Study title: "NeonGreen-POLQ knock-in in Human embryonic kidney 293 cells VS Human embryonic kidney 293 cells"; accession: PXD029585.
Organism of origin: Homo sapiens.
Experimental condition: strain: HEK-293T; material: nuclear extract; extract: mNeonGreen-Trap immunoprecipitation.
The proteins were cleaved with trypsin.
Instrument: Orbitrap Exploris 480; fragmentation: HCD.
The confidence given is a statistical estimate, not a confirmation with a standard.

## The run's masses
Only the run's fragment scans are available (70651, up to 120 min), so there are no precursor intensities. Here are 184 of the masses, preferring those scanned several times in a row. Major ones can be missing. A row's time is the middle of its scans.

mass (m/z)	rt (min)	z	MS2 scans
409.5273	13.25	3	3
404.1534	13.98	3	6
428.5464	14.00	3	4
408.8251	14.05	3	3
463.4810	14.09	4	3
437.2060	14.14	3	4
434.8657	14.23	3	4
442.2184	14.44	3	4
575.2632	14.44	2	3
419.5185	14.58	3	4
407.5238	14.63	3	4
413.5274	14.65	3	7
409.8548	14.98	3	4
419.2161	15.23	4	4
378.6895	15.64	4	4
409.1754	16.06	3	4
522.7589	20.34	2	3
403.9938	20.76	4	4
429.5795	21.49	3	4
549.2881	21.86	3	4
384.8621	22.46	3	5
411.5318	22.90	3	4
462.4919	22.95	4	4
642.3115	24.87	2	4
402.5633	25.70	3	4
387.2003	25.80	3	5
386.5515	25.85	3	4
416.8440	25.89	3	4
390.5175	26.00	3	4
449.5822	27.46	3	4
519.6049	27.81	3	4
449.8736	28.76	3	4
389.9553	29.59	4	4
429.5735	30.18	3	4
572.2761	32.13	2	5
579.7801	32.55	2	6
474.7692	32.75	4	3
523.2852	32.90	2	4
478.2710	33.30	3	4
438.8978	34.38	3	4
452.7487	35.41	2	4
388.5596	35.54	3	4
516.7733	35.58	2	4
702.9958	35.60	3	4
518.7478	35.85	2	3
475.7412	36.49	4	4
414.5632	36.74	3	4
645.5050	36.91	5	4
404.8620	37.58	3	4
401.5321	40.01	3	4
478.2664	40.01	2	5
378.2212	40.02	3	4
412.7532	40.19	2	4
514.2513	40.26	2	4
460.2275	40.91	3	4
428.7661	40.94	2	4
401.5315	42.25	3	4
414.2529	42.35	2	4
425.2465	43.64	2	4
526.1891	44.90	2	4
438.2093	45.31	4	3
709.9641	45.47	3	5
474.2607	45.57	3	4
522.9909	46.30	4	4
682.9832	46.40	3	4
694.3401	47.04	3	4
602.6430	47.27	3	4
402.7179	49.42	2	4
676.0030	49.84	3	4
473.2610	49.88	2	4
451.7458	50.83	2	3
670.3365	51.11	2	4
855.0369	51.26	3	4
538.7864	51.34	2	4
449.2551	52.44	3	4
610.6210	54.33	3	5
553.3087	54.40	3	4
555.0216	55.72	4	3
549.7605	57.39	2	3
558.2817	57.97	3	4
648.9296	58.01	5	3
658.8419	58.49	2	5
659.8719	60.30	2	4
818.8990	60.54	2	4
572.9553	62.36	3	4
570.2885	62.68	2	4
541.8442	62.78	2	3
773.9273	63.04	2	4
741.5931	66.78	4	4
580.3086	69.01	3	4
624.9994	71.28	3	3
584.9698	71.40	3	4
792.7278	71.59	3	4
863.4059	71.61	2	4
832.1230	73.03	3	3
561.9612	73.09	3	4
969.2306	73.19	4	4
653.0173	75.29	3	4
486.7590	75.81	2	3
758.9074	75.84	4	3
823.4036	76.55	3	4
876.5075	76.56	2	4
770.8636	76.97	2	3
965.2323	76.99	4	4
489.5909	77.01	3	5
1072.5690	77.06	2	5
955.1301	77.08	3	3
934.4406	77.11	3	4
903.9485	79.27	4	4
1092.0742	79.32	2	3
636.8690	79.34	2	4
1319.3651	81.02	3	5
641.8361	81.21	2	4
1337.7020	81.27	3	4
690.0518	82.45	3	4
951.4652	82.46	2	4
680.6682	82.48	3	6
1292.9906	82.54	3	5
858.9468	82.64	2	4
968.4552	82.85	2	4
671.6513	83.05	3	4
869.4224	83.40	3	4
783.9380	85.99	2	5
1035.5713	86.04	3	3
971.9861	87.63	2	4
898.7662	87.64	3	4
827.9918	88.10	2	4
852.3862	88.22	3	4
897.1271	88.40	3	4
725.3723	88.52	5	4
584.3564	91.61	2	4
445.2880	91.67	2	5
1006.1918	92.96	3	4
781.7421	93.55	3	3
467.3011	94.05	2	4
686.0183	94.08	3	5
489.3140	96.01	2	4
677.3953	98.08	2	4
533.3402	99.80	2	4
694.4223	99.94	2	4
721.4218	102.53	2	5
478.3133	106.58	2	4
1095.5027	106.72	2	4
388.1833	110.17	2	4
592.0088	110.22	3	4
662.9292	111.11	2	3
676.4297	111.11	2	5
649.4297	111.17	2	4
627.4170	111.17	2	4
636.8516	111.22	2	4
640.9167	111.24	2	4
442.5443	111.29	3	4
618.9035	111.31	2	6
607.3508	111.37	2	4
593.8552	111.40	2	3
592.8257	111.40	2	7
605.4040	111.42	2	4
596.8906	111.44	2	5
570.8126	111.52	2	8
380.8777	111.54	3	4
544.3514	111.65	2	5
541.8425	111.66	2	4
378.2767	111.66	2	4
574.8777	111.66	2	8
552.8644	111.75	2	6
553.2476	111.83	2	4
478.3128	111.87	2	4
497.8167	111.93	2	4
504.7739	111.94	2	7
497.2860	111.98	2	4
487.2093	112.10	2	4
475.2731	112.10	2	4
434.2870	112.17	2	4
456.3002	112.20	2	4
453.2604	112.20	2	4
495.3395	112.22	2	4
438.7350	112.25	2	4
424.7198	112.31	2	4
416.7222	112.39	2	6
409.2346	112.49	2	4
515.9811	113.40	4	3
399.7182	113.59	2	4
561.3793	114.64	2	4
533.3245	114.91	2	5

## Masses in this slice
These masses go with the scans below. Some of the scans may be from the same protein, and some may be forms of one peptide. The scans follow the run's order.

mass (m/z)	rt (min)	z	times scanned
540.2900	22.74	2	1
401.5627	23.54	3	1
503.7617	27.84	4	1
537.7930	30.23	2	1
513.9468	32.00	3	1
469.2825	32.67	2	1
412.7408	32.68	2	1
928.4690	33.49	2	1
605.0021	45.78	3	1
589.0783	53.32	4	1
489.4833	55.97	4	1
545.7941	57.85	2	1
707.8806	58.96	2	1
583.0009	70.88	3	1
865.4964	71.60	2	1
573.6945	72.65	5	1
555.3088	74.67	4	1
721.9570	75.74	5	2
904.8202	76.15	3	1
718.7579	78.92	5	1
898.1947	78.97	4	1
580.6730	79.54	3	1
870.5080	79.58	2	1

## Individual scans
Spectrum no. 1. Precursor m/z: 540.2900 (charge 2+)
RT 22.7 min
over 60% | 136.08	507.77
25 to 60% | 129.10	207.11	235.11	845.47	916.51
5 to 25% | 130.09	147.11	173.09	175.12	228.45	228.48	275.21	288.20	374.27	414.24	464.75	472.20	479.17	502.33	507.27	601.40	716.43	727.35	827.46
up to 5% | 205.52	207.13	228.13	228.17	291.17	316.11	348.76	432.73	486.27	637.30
Top hit: YAEDVGAVKK, very strong
From: Pre-mRNA-splicing factor CWC25 homolog (CWC25, Q9NXE8)
Fragment assignments:
imm(Y) 136.08
a2 207.11
y1-H2O 129.10
y8 845.47
y9 916.51
b2 235.11
y7 716.43
y5 502.33
y6 601.40
y2 275.21
y1 147.11
y1-NH3 130.09
y8-H2O 827.46
y8-H2O 2+ 414.24
b4 479.17
y3 374.27
VK internal 228.17
VGA internal 228.13
AED internal 316.11

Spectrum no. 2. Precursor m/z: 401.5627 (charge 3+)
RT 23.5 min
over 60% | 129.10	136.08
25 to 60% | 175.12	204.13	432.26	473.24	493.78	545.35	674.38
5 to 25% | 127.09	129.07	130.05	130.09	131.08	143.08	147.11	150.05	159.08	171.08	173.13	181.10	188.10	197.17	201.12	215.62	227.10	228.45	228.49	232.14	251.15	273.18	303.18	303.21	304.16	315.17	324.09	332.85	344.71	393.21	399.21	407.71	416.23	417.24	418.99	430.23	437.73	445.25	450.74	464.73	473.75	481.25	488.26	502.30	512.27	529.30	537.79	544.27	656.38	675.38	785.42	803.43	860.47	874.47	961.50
Top hit: KLSAEELERK, very strong
From: Pre-mRNA-splicing factor CWC25 homolog (CWC25, Q9NXE8)
Fragment assignments:
y1-H2O 129.10
y3 432.26
y4 545.35
y5 674.38
y8 2+ 481.25
y6 803.43
y7 874.47
y6-H2O 2+ 393.21
y4 2+ 273.18
y7 2+ 437.73
y9 2+ 537.79
y1-NH3 130.09
y1 147.11
y8 961.50
b5 529.30
y2 303.21
y5-H2O 656.38
b5-NH3 512.27
y6-H2O 785.42
b8 2+ 450.74

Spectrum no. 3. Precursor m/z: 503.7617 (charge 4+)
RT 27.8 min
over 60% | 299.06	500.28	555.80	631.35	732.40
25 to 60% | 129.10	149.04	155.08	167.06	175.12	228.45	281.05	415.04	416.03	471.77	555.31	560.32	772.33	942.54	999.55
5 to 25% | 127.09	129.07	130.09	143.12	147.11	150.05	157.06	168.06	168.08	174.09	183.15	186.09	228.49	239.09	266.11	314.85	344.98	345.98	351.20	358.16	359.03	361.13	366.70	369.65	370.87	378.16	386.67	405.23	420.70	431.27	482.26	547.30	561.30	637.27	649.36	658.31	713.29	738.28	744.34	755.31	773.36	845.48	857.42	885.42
Top hit: NSDRNQGLQGPLTAEQKR, very strong
From: Pre-mRNA-splicing factor CWC25 homolog (CWC25, Q9NXE8)
Fragment assignments:
y6 732.40
y10-NH3 2+ 555.80
y5 631.35
y9 2+ 500.28
y10-H2O 2+ 555.31
y4 560.32
b7 772.33
y8 2+ 471.77
y9 999.55
y1 175.12
GP internal 155.08
y8 942.54
y7 845.48
y3 431.27
b7-NH3 755.31
y6 2+ 366.70
GP-CO internal 127.09
a2 174.09
b7 2+ 386.67
b7-NH3 2+ 378.16
a7 744.34
y12 2+ 649.36
b6 2+ 358.16
y8 3+ 314.85
b8 885.42
QG internal 186.09
a8 857.42

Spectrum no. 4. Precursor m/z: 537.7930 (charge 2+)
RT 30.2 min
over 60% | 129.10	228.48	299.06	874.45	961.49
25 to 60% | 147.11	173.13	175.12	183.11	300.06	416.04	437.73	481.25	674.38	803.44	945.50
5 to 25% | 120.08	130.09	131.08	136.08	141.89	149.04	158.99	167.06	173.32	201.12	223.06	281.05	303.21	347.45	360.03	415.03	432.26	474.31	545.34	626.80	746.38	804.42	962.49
Compared with scan 2, the neutral mass is about 128.09 Da lighter. The peaks in common include that scan's y3, y4, y5, y6, y7, y7 2+, y8 and y8 2+.
Top hit: LSAEELERK, very strong
From: Pre-mRNA-splicing factor CWC25 homolog (CWC25, Q9NXE8)
Fragment assignments:
y1-H2O 129.10
y8 961.49
y7 874.45
y8 2+ 481.25
y5 674.38
y6 803.44
a2 173.13
y1 147.11
b2-H2O 183.11
y7 2+ 437.73
b2 201.12
y1-NH3 130.09
y2 303.21
y4 545.34
y3 432.26

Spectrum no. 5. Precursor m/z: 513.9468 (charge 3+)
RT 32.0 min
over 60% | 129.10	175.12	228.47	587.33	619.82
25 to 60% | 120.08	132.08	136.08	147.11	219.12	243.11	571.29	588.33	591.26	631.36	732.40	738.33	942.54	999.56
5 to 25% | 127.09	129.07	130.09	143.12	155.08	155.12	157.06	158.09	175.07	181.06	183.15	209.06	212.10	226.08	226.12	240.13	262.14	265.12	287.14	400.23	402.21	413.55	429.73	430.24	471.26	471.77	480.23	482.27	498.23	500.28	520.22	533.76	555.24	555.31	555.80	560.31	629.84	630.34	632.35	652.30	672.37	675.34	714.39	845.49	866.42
Relative to scan 3, this peptide measures about 472.20 Da lighter. Shared peaks include that scan's y4, y5, y6, y7, y8, y8 2+, y9 and y9 2+.
Top hit: NQGLQGPLTAEQKR, very strong
From: Pre-mRNA-splicing factor CWC25 homolog (CWC25, Q9NXE8)
Fragment assignments:
y1 175.12
y6 732.40
y5 631.36
y8 942.54
b2 243.11
y9 999.56
b2-NH3 226.08
y9 2+ 500.28
y10-NH3 2+ 555.80
y6-H2O 714.39
y4 560.31
y1-NH3 158.09
y8 2+ 471.77
y7 845.49
y10-H2O 2+ 555.31

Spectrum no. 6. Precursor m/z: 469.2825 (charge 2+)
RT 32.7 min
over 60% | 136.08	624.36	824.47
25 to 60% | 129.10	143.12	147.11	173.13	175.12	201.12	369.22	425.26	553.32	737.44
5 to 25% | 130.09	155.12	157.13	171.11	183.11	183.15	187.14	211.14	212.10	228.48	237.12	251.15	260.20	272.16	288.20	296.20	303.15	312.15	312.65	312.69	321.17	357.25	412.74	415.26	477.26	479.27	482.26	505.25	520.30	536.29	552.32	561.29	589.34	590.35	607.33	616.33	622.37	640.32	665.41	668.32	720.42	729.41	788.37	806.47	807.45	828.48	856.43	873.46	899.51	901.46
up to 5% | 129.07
Top hit: LSLAQHLR, very strong
From: DNA-directed RNA polymerase, mitochondrial (POLRMT, O00411)
Fragment assignments:
y5 624.36
y7 824.47
y6 737.44
a2 173.13
y1 175.12
y6 2+ 369.22
y4 553.32
b2 201.12
y3 425.26
y7 2+ 412.74
b3-H2O 296.20
y5-NH3 607.33
y7-NH3 807.45
y2 288.20
HL internal 251.15
y4-NH3 536.29
y6-NH3 720.42
b2-H2O 183.11
y7-H2O 806.47

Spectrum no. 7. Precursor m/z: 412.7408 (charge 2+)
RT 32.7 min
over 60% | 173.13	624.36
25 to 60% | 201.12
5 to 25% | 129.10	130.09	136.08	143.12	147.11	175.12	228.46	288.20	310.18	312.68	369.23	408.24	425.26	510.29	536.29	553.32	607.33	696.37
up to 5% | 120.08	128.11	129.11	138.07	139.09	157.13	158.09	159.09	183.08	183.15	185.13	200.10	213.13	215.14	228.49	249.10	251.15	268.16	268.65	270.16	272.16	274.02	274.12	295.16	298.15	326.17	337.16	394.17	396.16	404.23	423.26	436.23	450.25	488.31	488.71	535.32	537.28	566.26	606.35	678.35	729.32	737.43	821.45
Against scan 6, this peptide measures about 113.08 Da lighter. Recurring here: scan 6's y1, y2, y3, y4 and y5. Moved by the same mass, divided by the ion's charge: scan 6's y6 2+ to 312.68 (y5 2+ here).
Top hit: SLAQHLR, very strong
From: DNA-directed RNA polymerase, mitochondrial (POLRMT, O00411)
Fragment assignments:
a2 173.13
y5 624.36
b2 201.12
y1 175.12
y3 425.26
y4 553.32
y5-NH3 607.33
y5 2+ 312.68
y2 288.20
y3-NH3 408.24
y4-NH3 536.29
y4-NH3 2+ 268.65
AQH internal 337.16
AQ internal 200.10
prec-NH3 2+ 404.23
y1-NH3 158.09
b5 537.28
HL internal 251.15
b3 272.16
LAQH internal 450.25
imm(R) 129.11
LA internal 185.13
LA-CO internal 157.13

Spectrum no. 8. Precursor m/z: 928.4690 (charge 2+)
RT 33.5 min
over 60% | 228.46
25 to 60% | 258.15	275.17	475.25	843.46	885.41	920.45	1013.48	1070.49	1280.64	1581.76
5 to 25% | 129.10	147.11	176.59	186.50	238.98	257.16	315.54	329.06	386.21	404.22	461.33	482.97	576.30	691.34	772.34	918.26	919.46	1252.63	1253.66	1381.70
Relative to scan 3, this peptide measures about 156.09 Da lighter. Recurring here: scan 3's b7 and b8. Shifted by that mass: that scan's y3 to 275.17 (y2 here), y4 to 404.22 (y3 here), y5 to 475.25 (y4 here), y6 to 576.30 (y5 here), y9 to 843.46 (y8 here).
Top hit: NSDRNQGLQGPLTAEQK, very strong
From: Pre-mRNA-splicing factor CWC25 homolog (CWC25, Q9NXE8)
Fragment assignments:
b9 1013.48
b15 1581.76
y8 843.46
b10 1070.49
y2 275.17
b8 885.41
y2-NH3 258.15
b12 1280.64
y4 475.25
y3-H2O 386.21
y2-H2O 257.16
prec-H2O 2+ 919.46
y5 576.30
b7 772.34
y12-NH3 1252.63
y3 404.22
b13 1381.70
b13 2+ 691.34
y1-H2O 129.10
y1 147.11

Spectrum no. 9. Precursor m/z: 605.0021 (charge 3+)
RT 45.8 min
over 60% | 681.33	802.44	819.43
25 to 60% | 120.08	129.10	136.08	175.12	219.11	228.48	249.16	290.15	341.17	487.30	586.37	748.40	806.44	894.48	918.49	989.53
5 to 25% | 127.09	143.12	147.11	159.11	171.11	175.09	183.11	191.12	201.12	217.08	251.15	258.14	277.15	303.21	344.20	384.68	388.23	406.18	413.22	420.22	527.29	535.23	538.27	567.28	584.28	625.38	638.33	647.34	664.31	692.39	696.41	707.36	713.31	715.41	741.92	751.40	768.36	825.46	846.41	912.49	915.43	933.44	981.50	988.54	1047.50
Top hit: VRQLQAESVSEVVVNR, very strong
From: DNA-directed RNA polymerase, mitochondrial (POLRMT, O00411)
Fragment assignments:
y7 802.44
b2-NH3 2+ 120.08
y5 586.37
b4 2+ 249.16
y4 487.30
y1 175.12
b8-H2O 894.48
y6 715.41
y3 388.23
b8 912.49
b5 625.38
b7 825.46
y9 988.54
b6 696.41

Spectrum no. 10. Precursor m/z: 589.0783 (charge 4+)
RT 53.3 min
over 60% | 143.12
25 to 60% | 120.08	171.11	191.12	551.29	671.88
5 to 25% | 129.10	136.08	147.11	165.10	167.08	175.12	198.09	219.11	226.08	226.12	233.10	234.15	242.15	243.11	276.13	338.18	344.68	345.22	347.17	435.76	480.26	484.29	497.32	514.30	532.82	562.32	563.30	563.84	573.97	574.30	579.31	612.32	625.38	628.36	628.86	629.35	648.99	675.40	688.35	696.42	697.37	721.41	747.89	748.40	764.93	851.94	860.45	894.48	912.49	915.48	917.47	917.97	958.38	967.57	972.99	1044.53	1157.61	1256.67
Compared with scan 9, the neutral mass is about 540.30 Da heavier. The peaks in common include scan 9's b5, b6, b8 and y1.
Top hit: VRQLQAESVSEVVVNRVDVAR, very strong
From: DNA-directed RNA polymerase, mitochondrial (POLRMT, O00411)
Fragment assignments:
b2-NH3 2+ 120.08
y12 2+ 671.88
y10 2+ 563.84
y1 175.12
y14 2+ 764.93
y11 2+ 628.36
b8 912.49
y13 2+ 721.41
b5 625.38
y9 2+ 514.30
b6 696.42
b8-H2O 894.48
y3 345.22
b4 497.32
Likely also present: AVAFQNPQTHVIENLHAAAYR, charge 4, m/z 588.31; its peaks: b2 171.11, b3 242.15, y2 338.18, y4 480.26, y5 551.29, y6 688.35, y8 915.48, y9 1044.53, y10 1157.61, y11 1256.67

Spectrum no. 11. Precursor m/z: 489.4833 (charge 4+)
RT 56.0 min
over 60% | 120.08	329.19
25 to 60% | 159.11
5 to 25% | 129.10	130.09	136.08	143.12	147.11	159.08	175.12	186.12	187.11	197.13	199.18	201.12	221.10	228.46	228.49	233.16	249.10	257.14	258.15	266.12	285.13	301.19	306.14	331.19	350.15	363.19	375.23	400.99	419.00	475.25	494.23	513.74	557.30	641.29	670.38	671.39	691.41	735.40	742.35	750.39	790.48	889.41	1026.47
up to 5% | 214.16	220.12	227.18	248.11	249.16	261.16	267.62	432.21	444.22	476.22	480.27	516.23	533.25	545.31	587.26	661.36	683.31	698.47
Top hit: QHTTTNVFHFTFMSEK, very strong
From: Acyl-coenzyme A thioesterase 9, mitochondrial (ACOT9, Q9Y305)
Fragment assignments:
imm(F) 120.08
y1-H2O 129.10
y1 147.11
y3 363.19
b5 2+ 285.13
y1-NH3 130.09
b2-NH3 249.10
y7 889.41
y4 494.23
y8 2+ 513.74
y6 742.35
y2-H2O 258.15
y5 641.29
b3-NH3 350.15
b2 266.12
y8 1026.47
b2-H2O 248.11
FHFT internal 533.25
y4-H2O 476.22
b6 683.31
y9 2+ 587.26

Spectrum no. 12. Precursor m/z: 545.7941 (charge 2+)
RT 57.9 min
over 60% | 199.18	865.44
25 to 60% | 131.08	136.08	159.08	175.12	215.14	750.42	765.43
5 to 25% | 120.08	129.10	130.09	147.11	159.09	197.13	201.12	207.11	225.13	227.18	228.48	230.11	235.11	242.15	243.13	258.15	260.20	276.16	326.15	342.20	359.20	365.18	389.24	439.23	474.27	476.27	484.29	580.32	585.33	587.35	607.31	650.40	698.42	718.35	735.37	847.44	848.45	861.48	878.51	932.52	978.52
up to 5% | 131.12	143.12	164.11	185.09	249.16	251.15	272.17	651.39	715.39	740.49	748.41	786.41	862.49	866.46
Top hit: ELLQMSLEK, very strong
From: Pre-mRNA-splicing factor CWC25 homolog (CWC25, Q9NXE8)
Fragment assignments:
a2 215.14
y5 607.31
y6-NH3 718.35
y7 848.45
y4 476.27
y1-H2O 129.10
b2 243.13
y1 147.11
y1-NH3 130.09
y6 735.37
y2 276.16
y2-H2O 258.15
b2-H2O 225.13
y3 389.24

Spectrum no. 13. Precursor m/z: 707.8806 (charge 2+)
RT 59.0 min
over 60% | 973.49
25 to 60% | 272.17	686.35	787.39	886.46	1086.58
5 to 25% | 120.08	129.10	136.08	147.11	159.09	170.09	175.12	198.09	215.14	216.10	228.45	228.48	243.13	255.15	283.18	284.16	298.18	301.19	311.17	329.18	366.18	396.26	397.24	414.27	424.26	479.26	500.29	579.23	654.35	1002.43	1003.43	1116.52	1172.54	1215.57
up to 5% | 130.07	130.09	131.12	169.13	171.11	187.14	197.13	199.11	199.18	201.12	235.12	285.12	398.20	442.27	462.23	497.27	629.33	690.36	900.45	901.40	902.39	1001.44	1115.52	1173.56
Top hit: GGTLLSVTGEVEPR, very strong
From: Cleavage stimulation factor subunit 2 (CSTF2, P33240) (or a close relative)
Fragment assignments:
y9 973.49
y7 787.39
y10 1086.58
y2 272.17
y8 886.46
y6 686.35
b3 216.10
b4-H2O 311.17
b4 329.18
y1 175.12
a4 301.19
TL internal 215.14
b3-H2O 198.09
y4 500.29
a5 414.27
y2-NH3 255.15
b5-H2O 424.26
b5 442.27
LS internal 201.12
TL-H2O internal 197.13
TL-CO internal 187.14
y5 629.33

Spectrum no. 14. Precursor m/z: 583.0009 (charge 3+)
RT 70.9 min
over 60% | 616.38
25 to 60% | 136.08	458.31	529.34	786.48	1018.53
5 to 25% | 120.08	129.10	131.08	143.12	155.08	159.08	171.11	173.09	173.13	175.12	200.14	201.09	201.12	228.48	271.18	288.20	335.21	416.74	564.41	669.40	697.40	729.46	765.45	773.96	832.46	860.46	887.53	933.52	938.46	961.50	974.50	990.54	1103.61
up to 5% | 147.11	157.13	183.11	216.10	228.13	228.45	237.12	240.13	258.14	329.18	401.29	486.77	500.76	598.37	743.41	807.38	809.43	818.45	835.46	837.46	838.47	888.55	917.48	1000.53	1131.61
Top hit: AEGLRGIYTGLSAGLLR, very strong
From: Mitochondrial 2-oxoglutarate/malate carrier protein (SLC25A11, Q02978)
Fragment assignments:
y6 616.38
b10 1018.53
y4 458.31
y5 529.34
imm(Y) 136.08
y8 786.48
y1 175.12
b7 697.40
y15 2+ 773.96
b8 860.46
a2 173.09
y2 288.20
y7 729.46
GL-CO internal 143.12
y9 887.53
TG-CO internal 131.08
TG internal 159.08
a7 669.40
a8 832.46
a10 990.54
y2-NH3 271.18
b2 201.09
LS-CO internal 173.13
LS internal 201.12
b9 961.50
y15-NH3 2+ 765.45
GL internal 171.11
a9 933.52
b11 1131.61
y16 2+ 838.47
GLSA internal 329.18
LS-H2O internal 183.11
GLS-H2O internal 240.13
b10-H2O 1000.53
y6-H2O 598.37
b10-H2O 2+ 500.76
GLS internal 258.14
y3 401.29
SAG internal 216.10

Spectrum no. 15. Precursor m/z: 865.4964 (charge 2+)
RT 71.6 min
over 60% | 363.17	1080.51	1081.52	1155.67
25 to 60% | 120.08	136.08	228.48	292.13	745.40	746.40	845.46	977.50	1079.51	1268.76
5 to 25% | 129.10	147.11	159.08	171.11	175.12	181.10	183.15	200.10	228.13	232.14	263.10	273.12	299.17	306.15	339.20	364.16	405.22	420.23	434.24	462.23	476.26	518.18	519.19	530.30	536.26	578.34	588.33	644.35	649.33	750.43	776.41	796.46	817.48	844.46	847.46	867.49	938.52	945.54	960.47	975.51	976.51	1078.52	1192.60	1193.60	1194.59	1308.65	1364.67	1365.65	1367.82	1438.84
Top hit: YQAVLPIQTGSLVAAAK, strong
From: Male-specific lethal 1 homolog (MSL1, Q68DK7)
Fragment assignments:
y12 1155.67
b3 363.17
b2 292.13
imm(Y) 136.08
y13 1268.76
b4 462.23
a4 434.24
y10 945.54
y12 2+ 578.34
y9 817.48
PIQ internal 339.20
y1-H2O 129.10
QAV internal 299.17
y1 147.11
y14 1367.82

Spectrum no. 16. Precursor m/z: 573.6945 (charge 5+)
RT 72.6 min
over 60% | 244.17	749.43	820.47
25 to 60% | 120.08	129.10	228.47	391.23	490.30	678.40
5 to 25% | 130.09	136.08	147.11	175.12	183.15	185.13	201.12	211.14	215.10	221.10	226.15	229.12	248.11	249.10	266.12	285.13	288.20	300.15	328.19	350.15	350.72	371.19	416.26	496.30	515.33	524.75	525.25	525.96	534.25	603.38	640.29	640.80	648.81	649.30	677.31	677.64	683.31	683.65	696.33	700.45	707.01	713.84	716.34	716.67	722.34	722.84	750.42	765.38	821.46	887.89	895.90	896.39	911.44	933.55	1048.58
Compared with scan 11, this peptide measures about 909.53 Da heavier. Shared peaks include scan 11's b2, b5 2+, b6 and y1.
Top hit: QHTTTNVFHFTFMSEKEVPLVFPK, strong
From: Acyl-coenzyme A thioesterase 9, mitochondrial (ACOT9, Q9Y305)
Fragment assignments:
y2 244.17
imm(F) 120.08
y1-H2O 129.10
y3 391.23
y4 490.30
y1 147.11
b2-NH3 249.10
b6 683.31
y6 2+ 350.72
y2-H2O 226.15
y5 603.38
b15-H2O 2+ 895.90
b11-NH3 2+ 649.30
b2 266.12
b15-NH3 2+ 896.39
b9-NH3 2+ 525.25
b2-H2O 248.11
b9-H2O 2+ 524.75
b11-H2O 2+ 648.81
y1-NH3 130.09
b12-NH3 2+ 722.84
b3-NH3 350.15
b18 3+ 722.34
b5 2+ 285.13
b8-H2O 911.44

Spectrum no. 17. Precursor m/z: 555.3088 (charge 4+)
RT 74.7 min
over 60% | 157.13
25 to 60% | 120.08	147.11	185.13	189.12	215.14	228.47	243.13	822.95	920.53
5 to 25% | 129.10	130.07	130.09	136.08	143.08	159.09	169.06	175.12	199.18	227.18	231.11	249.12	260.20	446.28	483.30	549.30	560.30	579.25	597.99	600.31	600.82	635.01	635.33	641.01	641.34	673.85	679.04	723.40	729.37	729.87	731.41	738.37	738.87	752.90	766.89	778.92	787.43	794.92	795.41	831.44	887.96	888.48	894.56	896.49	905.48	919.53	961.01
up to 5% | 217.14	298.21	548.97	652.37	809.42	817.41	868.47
Top hit: ALLEFAQGRPLGPHGLDWLK, very strong
From: DNA-directed RNA polymerase, mitochondrial (POLRMT, O00411)
Fragment assignments:
a2 157.13
b2 185.13
LE-CO internal 215.14
imm(F) 120.08
y15 2+ 822.95
LE internal 243.13
y1 147.11
y1-H2O 129.10
y16 2+ 896.49
y14 2+ 787.43
y16 3+ 597.99
y1-NH3 130.09
LL-CO internal 199.18
y6 731.41
y17 2+ 961.01
y3 446.28
y13 2+ 723.40
y2 260.20
imm(W) 159.09
y17 3+ isotope 641.34
LL internal 227.18
y14-NH3 2+ 778.92
y17 3+ 641.01
y15 3+ isotope 549.30
y15 3+ 548.97
y7 868.47
b3 298.21

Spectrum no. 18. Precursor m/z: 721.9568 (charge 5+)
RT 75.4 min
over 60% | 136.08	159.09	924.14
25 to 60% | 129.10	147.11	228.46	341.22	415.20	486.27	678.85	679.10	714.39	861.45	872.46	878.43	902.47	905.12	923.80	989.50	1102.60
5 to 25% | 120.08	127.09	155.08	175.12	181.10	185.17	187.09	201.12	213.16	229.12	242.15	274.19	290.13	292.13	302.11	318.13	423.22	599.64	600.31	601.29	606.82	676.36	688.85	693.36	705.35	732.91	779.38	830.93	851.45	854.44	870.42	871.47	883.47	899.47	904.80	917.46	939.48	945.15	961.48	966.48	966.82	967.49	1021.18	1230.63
Top hit: LDWMYQGPGGM[Oxidation]VNRDEYLLGRPIDKYVFEK, weak / LDWM[Oxidation]YQGPGGMVNRDEYLLGRPIDKYVFEK, very weak
The fragments leave the site open.
From: Pre-mRNA-splicing factor CWC25 homolog (CWC25, Q9NXE8)
Fragment assignments, taking the likeliest candidate:
imm(W) 159.09
y24 3+ isotope 924.14
imm(Y) 136.08
b3 415.20
y24 3+ 923.80
y23 3+ isotope 905.12
y1-H2O 129.10
y1 147.11
y17 3+ 714.39
imm(F) 120.08
y12 2+ 732.91
a2 201.12
y23 3+ 904.80
y3 423.22
b2 229.12

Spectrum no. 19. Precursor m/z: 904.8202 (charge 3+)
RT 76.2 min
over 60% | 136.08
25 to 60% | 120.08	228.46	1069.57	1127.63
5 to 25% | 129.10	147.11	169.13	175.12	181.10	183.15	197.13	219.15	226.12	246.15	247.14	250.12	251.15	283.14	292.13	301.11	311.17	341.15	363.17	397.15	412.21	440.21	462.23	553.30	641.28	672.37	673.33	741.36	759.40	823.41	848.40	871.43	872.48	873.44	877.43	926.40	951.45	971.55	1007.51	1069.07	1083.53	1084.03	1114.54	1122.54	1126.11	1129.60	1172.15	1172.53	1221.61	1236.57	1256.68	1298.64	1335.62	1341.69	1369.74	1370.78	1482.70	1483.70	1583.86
Top hit: YQAVLPIQTGSLVAAAKEPTPWAGDK picked at isotope +1, strong
From: Male-specific lethal 1 homolog (MSL1, Q68DK7)
Fragment assignments:
imm(Y) 136.08
y21 2+ isotope 1069.57
b3 363.17
b2 292.13
y1-H2O 129.10
b6 672.37
b13 1370.78
y13 1341.69
b4 462.23
y1 147.11
y8 871.43
b16 1583.86
y21 2+ 1069.07
y6 673.33

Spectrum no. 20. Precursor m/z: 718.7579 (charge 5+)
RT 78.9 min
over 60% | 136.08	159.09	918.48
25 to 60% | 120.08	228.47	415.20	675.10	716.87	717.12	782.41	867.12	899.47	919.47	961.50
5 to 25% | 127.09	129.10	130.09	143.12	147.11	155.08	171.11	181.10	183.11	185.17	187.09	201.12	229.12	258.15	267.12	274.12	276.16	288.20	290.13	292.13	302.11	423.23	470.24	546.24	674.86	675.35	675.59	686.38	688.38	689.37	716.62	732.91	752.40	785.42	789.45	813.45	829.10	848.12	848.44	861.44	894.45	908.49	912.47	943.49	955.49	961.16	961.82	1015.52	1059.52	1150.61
Top hit: LDWMYQGPGGMVNRDEYLLGRPIDKYVFEK, very strong
From: Pre-mRNA-splicing factor CWC25 homolog (CWC25, Q9NXE8)
Fragment assignments:
imm(W) 159.09
imm(Y) 136.08
y24 3+ 918.48
imm(F) 120.08
y22 3+ 867.12
b3 415.20
y23 3+ 899.47
y25 3+ isotope 961.50
y21 3+ isotope 848.44
y19 3+ 785.42
DW internal 302.11
y1 147.11
YQ internal 292.13
y1-H2O 129.10
b2 229.12
y3 423.23
a2 201.12
GP-CO internal 127.09
y26 3+ 1015.52
y25 3+ 961.16
y21 3+ 848.12
LG-CO internal 143.12
y1-NH3 130.09
y20 3+ 829.10
DW-CO internal 274.12
y18 3+ 752.40
y13 2+ 789.45
LG internal 171.11
GP internal 155.08
y12 2+ 732.91
y2 276.16
y2-H2O 258.15
y6 813.45
b4 546.24

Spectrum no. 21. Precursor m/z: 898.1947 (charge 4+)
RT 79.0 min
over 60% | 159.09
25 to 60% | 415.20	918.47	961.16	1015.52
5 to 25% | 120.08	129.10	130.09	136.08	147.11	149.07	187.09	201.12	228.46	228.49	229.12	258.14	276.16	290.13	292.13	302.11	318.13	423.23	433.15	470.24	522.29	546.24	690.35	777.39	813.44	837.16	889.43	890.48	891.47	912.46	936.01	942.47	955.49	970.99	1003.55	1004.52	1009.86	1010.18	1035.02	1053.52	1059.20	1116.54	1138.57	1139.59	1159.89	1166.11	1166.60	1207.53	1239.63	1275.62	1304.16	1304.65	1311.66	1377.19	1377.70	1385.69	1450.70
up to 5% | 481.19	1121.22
The same neutral mass as scan 20, in a different charge state and at about the same time. Shared peaks include scan 20's b4, y1, y2, y3, y6, y24 3+, y25 3+ and y26 3+.
Top hit: LDWMYQGPGGMVNRDEYLLGRPIDKYVFEK, strong
From: Pre-mRNA-splicing factor CWC25 homolog (CWC25, Q9NXE8)
Fragment assignments:
imm(W) 159.09
y24 3+ 918.47
b3 415.20
y26 3+ 1015.52
y25 3+ 961.16
y3 423.23
y27 3+ 1059.20
imm(Y) 136.08
y1-H2O 129.10
DW internal 302.11
y2 276.16
y1 147.11
WM-CO internal 290.13
WM internal 318.13
YQ internal 292.13
imm(F) 120.08
y6 813.44
b2 229.12
y2-H2O 258.14
a2 201.12
y1-NH3 130.09
b4 546.24
DWM internal 433.15
y4 522.29
y24 2+ 1377.19
WMY internal 481.19
y28 3+ 1121.22

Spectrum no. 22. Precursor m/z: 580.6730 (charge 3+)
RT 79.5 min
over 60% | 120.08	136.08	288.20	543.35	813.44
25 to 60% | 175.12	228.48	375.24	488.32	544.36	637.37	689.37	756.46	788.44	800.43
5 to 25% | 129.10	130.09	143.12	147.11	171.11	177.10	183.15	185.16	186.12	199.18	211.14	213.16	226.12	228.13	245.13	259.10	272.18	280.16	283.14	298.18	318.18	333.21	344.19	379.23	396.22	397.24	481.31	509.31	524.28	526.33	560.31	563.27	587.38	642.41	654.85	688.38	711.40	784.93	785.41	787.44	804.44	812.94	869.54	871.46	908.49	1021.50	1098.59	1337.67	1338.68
Top hit: LPQGLQYALNVPISVK, very strong
From: Zinc finger protein 148 (ZNF148, Q9UQR1)
Fragment assignments:
y5 543.35
imm(Y) 136.08
b6 637.37
y7 756.46
b7 800.43
y3 333.21
b8 871.46
a2 183.15
b4 396.22
y8 869.54
y1-H2O 129.10
y1 147.11
y6 642.41
PIS internal 298.18
b5 509.31
y1-NH3 130.09
VPIS internal 397.24
PIS-H2O internal 280.16
b2 211.14
b10 1098.59
y5 2+ 272.18
a5 481.31
PQG internal 283.14

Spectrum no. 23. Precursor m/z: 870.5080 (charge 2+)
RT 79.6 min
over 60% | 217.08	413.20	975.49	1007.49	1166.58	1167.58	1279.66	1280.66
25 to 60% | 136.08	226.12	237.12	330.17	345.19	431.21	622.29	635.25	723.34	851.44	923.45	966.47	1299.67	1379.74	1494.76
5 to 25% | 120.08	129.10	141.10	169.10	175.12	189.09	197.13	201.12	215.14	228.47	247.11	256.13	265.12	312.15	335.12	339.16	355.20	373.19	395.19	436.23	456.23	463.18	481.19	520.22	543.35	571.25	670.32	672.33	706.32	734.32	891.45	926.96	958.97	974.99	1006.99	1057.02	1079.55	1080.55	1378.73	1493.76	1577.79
Top hit: LPQGLQYALNVPISVK, weak
From: Zinc finger protein 148 (ZNF148, Q9UQR1), if the peptide is right
Fragment assignments:
imm(Y) 136.08
y5 543.35
y1-H2O 129.10
Likely also present: TDITYPAGFM[Oxidation]DVISIDKTGENFR, charge 3, m/z 869.42; its peaks: y1 175.12, b2 217.08, b3 330.17, b4 431.21, y3 436.23, y5 622.29, y6 723.34, y7 851.44, y8 966.47, y9 1079.55, y10 1166.58, y11 1279.66, y12 1378.73, y13 1493.76

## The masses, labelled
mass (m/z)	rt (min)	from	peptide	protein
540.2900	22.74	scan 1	YAEDVGAVKK	CWC25
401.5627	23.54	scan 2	KLSAEELERK	CWC25
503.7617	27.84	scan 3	NSDRNQGLQGPLTAEQKR	CWC25
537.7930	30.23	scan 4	LSAEELERK	CWC25
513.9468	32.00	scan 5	NQGLQGPLTAEQKR	CWC25
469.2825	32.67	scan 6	LSLAQHLR	POLRMT
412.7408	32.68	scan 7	SLAQHLR	POLRMT
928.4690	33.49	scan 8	NSDRNQGLQGPLTAEQK	CWC25
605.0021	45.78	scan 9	VRQLQAESVSEVVVNR	POLRMT
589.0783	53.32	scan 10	VRQLQAESVSEVVVNRVDVAR	POLRMT
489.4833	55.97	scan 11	QHTTTNVFHFTFMSEK	ACOT9
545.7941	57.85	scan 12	ELLQMSLEK	CWC25
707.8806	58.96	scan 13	GGTLLSVTGEVEPR	CSTF2 (or a close relative)
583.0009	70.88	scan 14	AEGLRGIYTGLSAGLLR	SLC25A11
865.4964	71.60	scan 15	YQAVLPIQTGSLVAAAK	MSL1
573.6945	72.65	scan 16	QHTTTNVFHFTFMSEKEVPLVFPK	ACOT9
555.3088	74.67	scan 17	ALLEFAQGRPLGPHGLDWLK	POLRMT
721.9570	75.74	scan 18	LDWMYQGPGGM[Oxidation]VNRDEYLLGRPIDKYVFEK (site uncertain)	CWC25
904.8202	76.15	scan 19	YQAVLPIQTGSLVAAAKEPTPWAGDK picked at isotope +1	MSL1
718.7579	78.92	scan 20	LDWMYQGPGGMVNRDEYLLGRPIDKYVFEK	CWC25
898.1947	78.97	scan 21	LDWMYQGPGGMVNRDEYLLGRPIDKYVFEK	CWC25
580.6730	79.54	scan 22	LPQGLQYALNVPISVK	ZNF148
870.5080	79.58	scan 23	LPQGLQYALNVPISVK (uncertain)	ZNF148, if the peptide is right

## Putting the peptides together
- Scans 1, 2, 3, 4, 5, 8, 12, 18, 20 and 21: 8 peptides of Pre-mRNA-splicing factor CWC25 homolog (CWC25, Q9NXE8). These scans cover residues 56-65, 70-99, 165-173, 233-250 and 335-344 of its 425 residues.
- Scans 6, 7, 9, 10 and 17: 5 peptides of DNA-directed RNA polymerase, mitochondrial (POLRMT, O00411). These scans cover residues 70-90, 783-790 and 823-842 of its 1230 residues.
- Scans 11 and 16: 2 peptides of Acyl-coenzyme A thioesterase 9, mitochondrial (ACOT9, Q9Y305). These scans cover residues 384-407 of its 439 residues.
- Scans 15 and 19: 2 peptides of Male-specific lethal 1 homolog (MSL1, Q68DK7). These scans cover residues 131-156 of its 614 residues.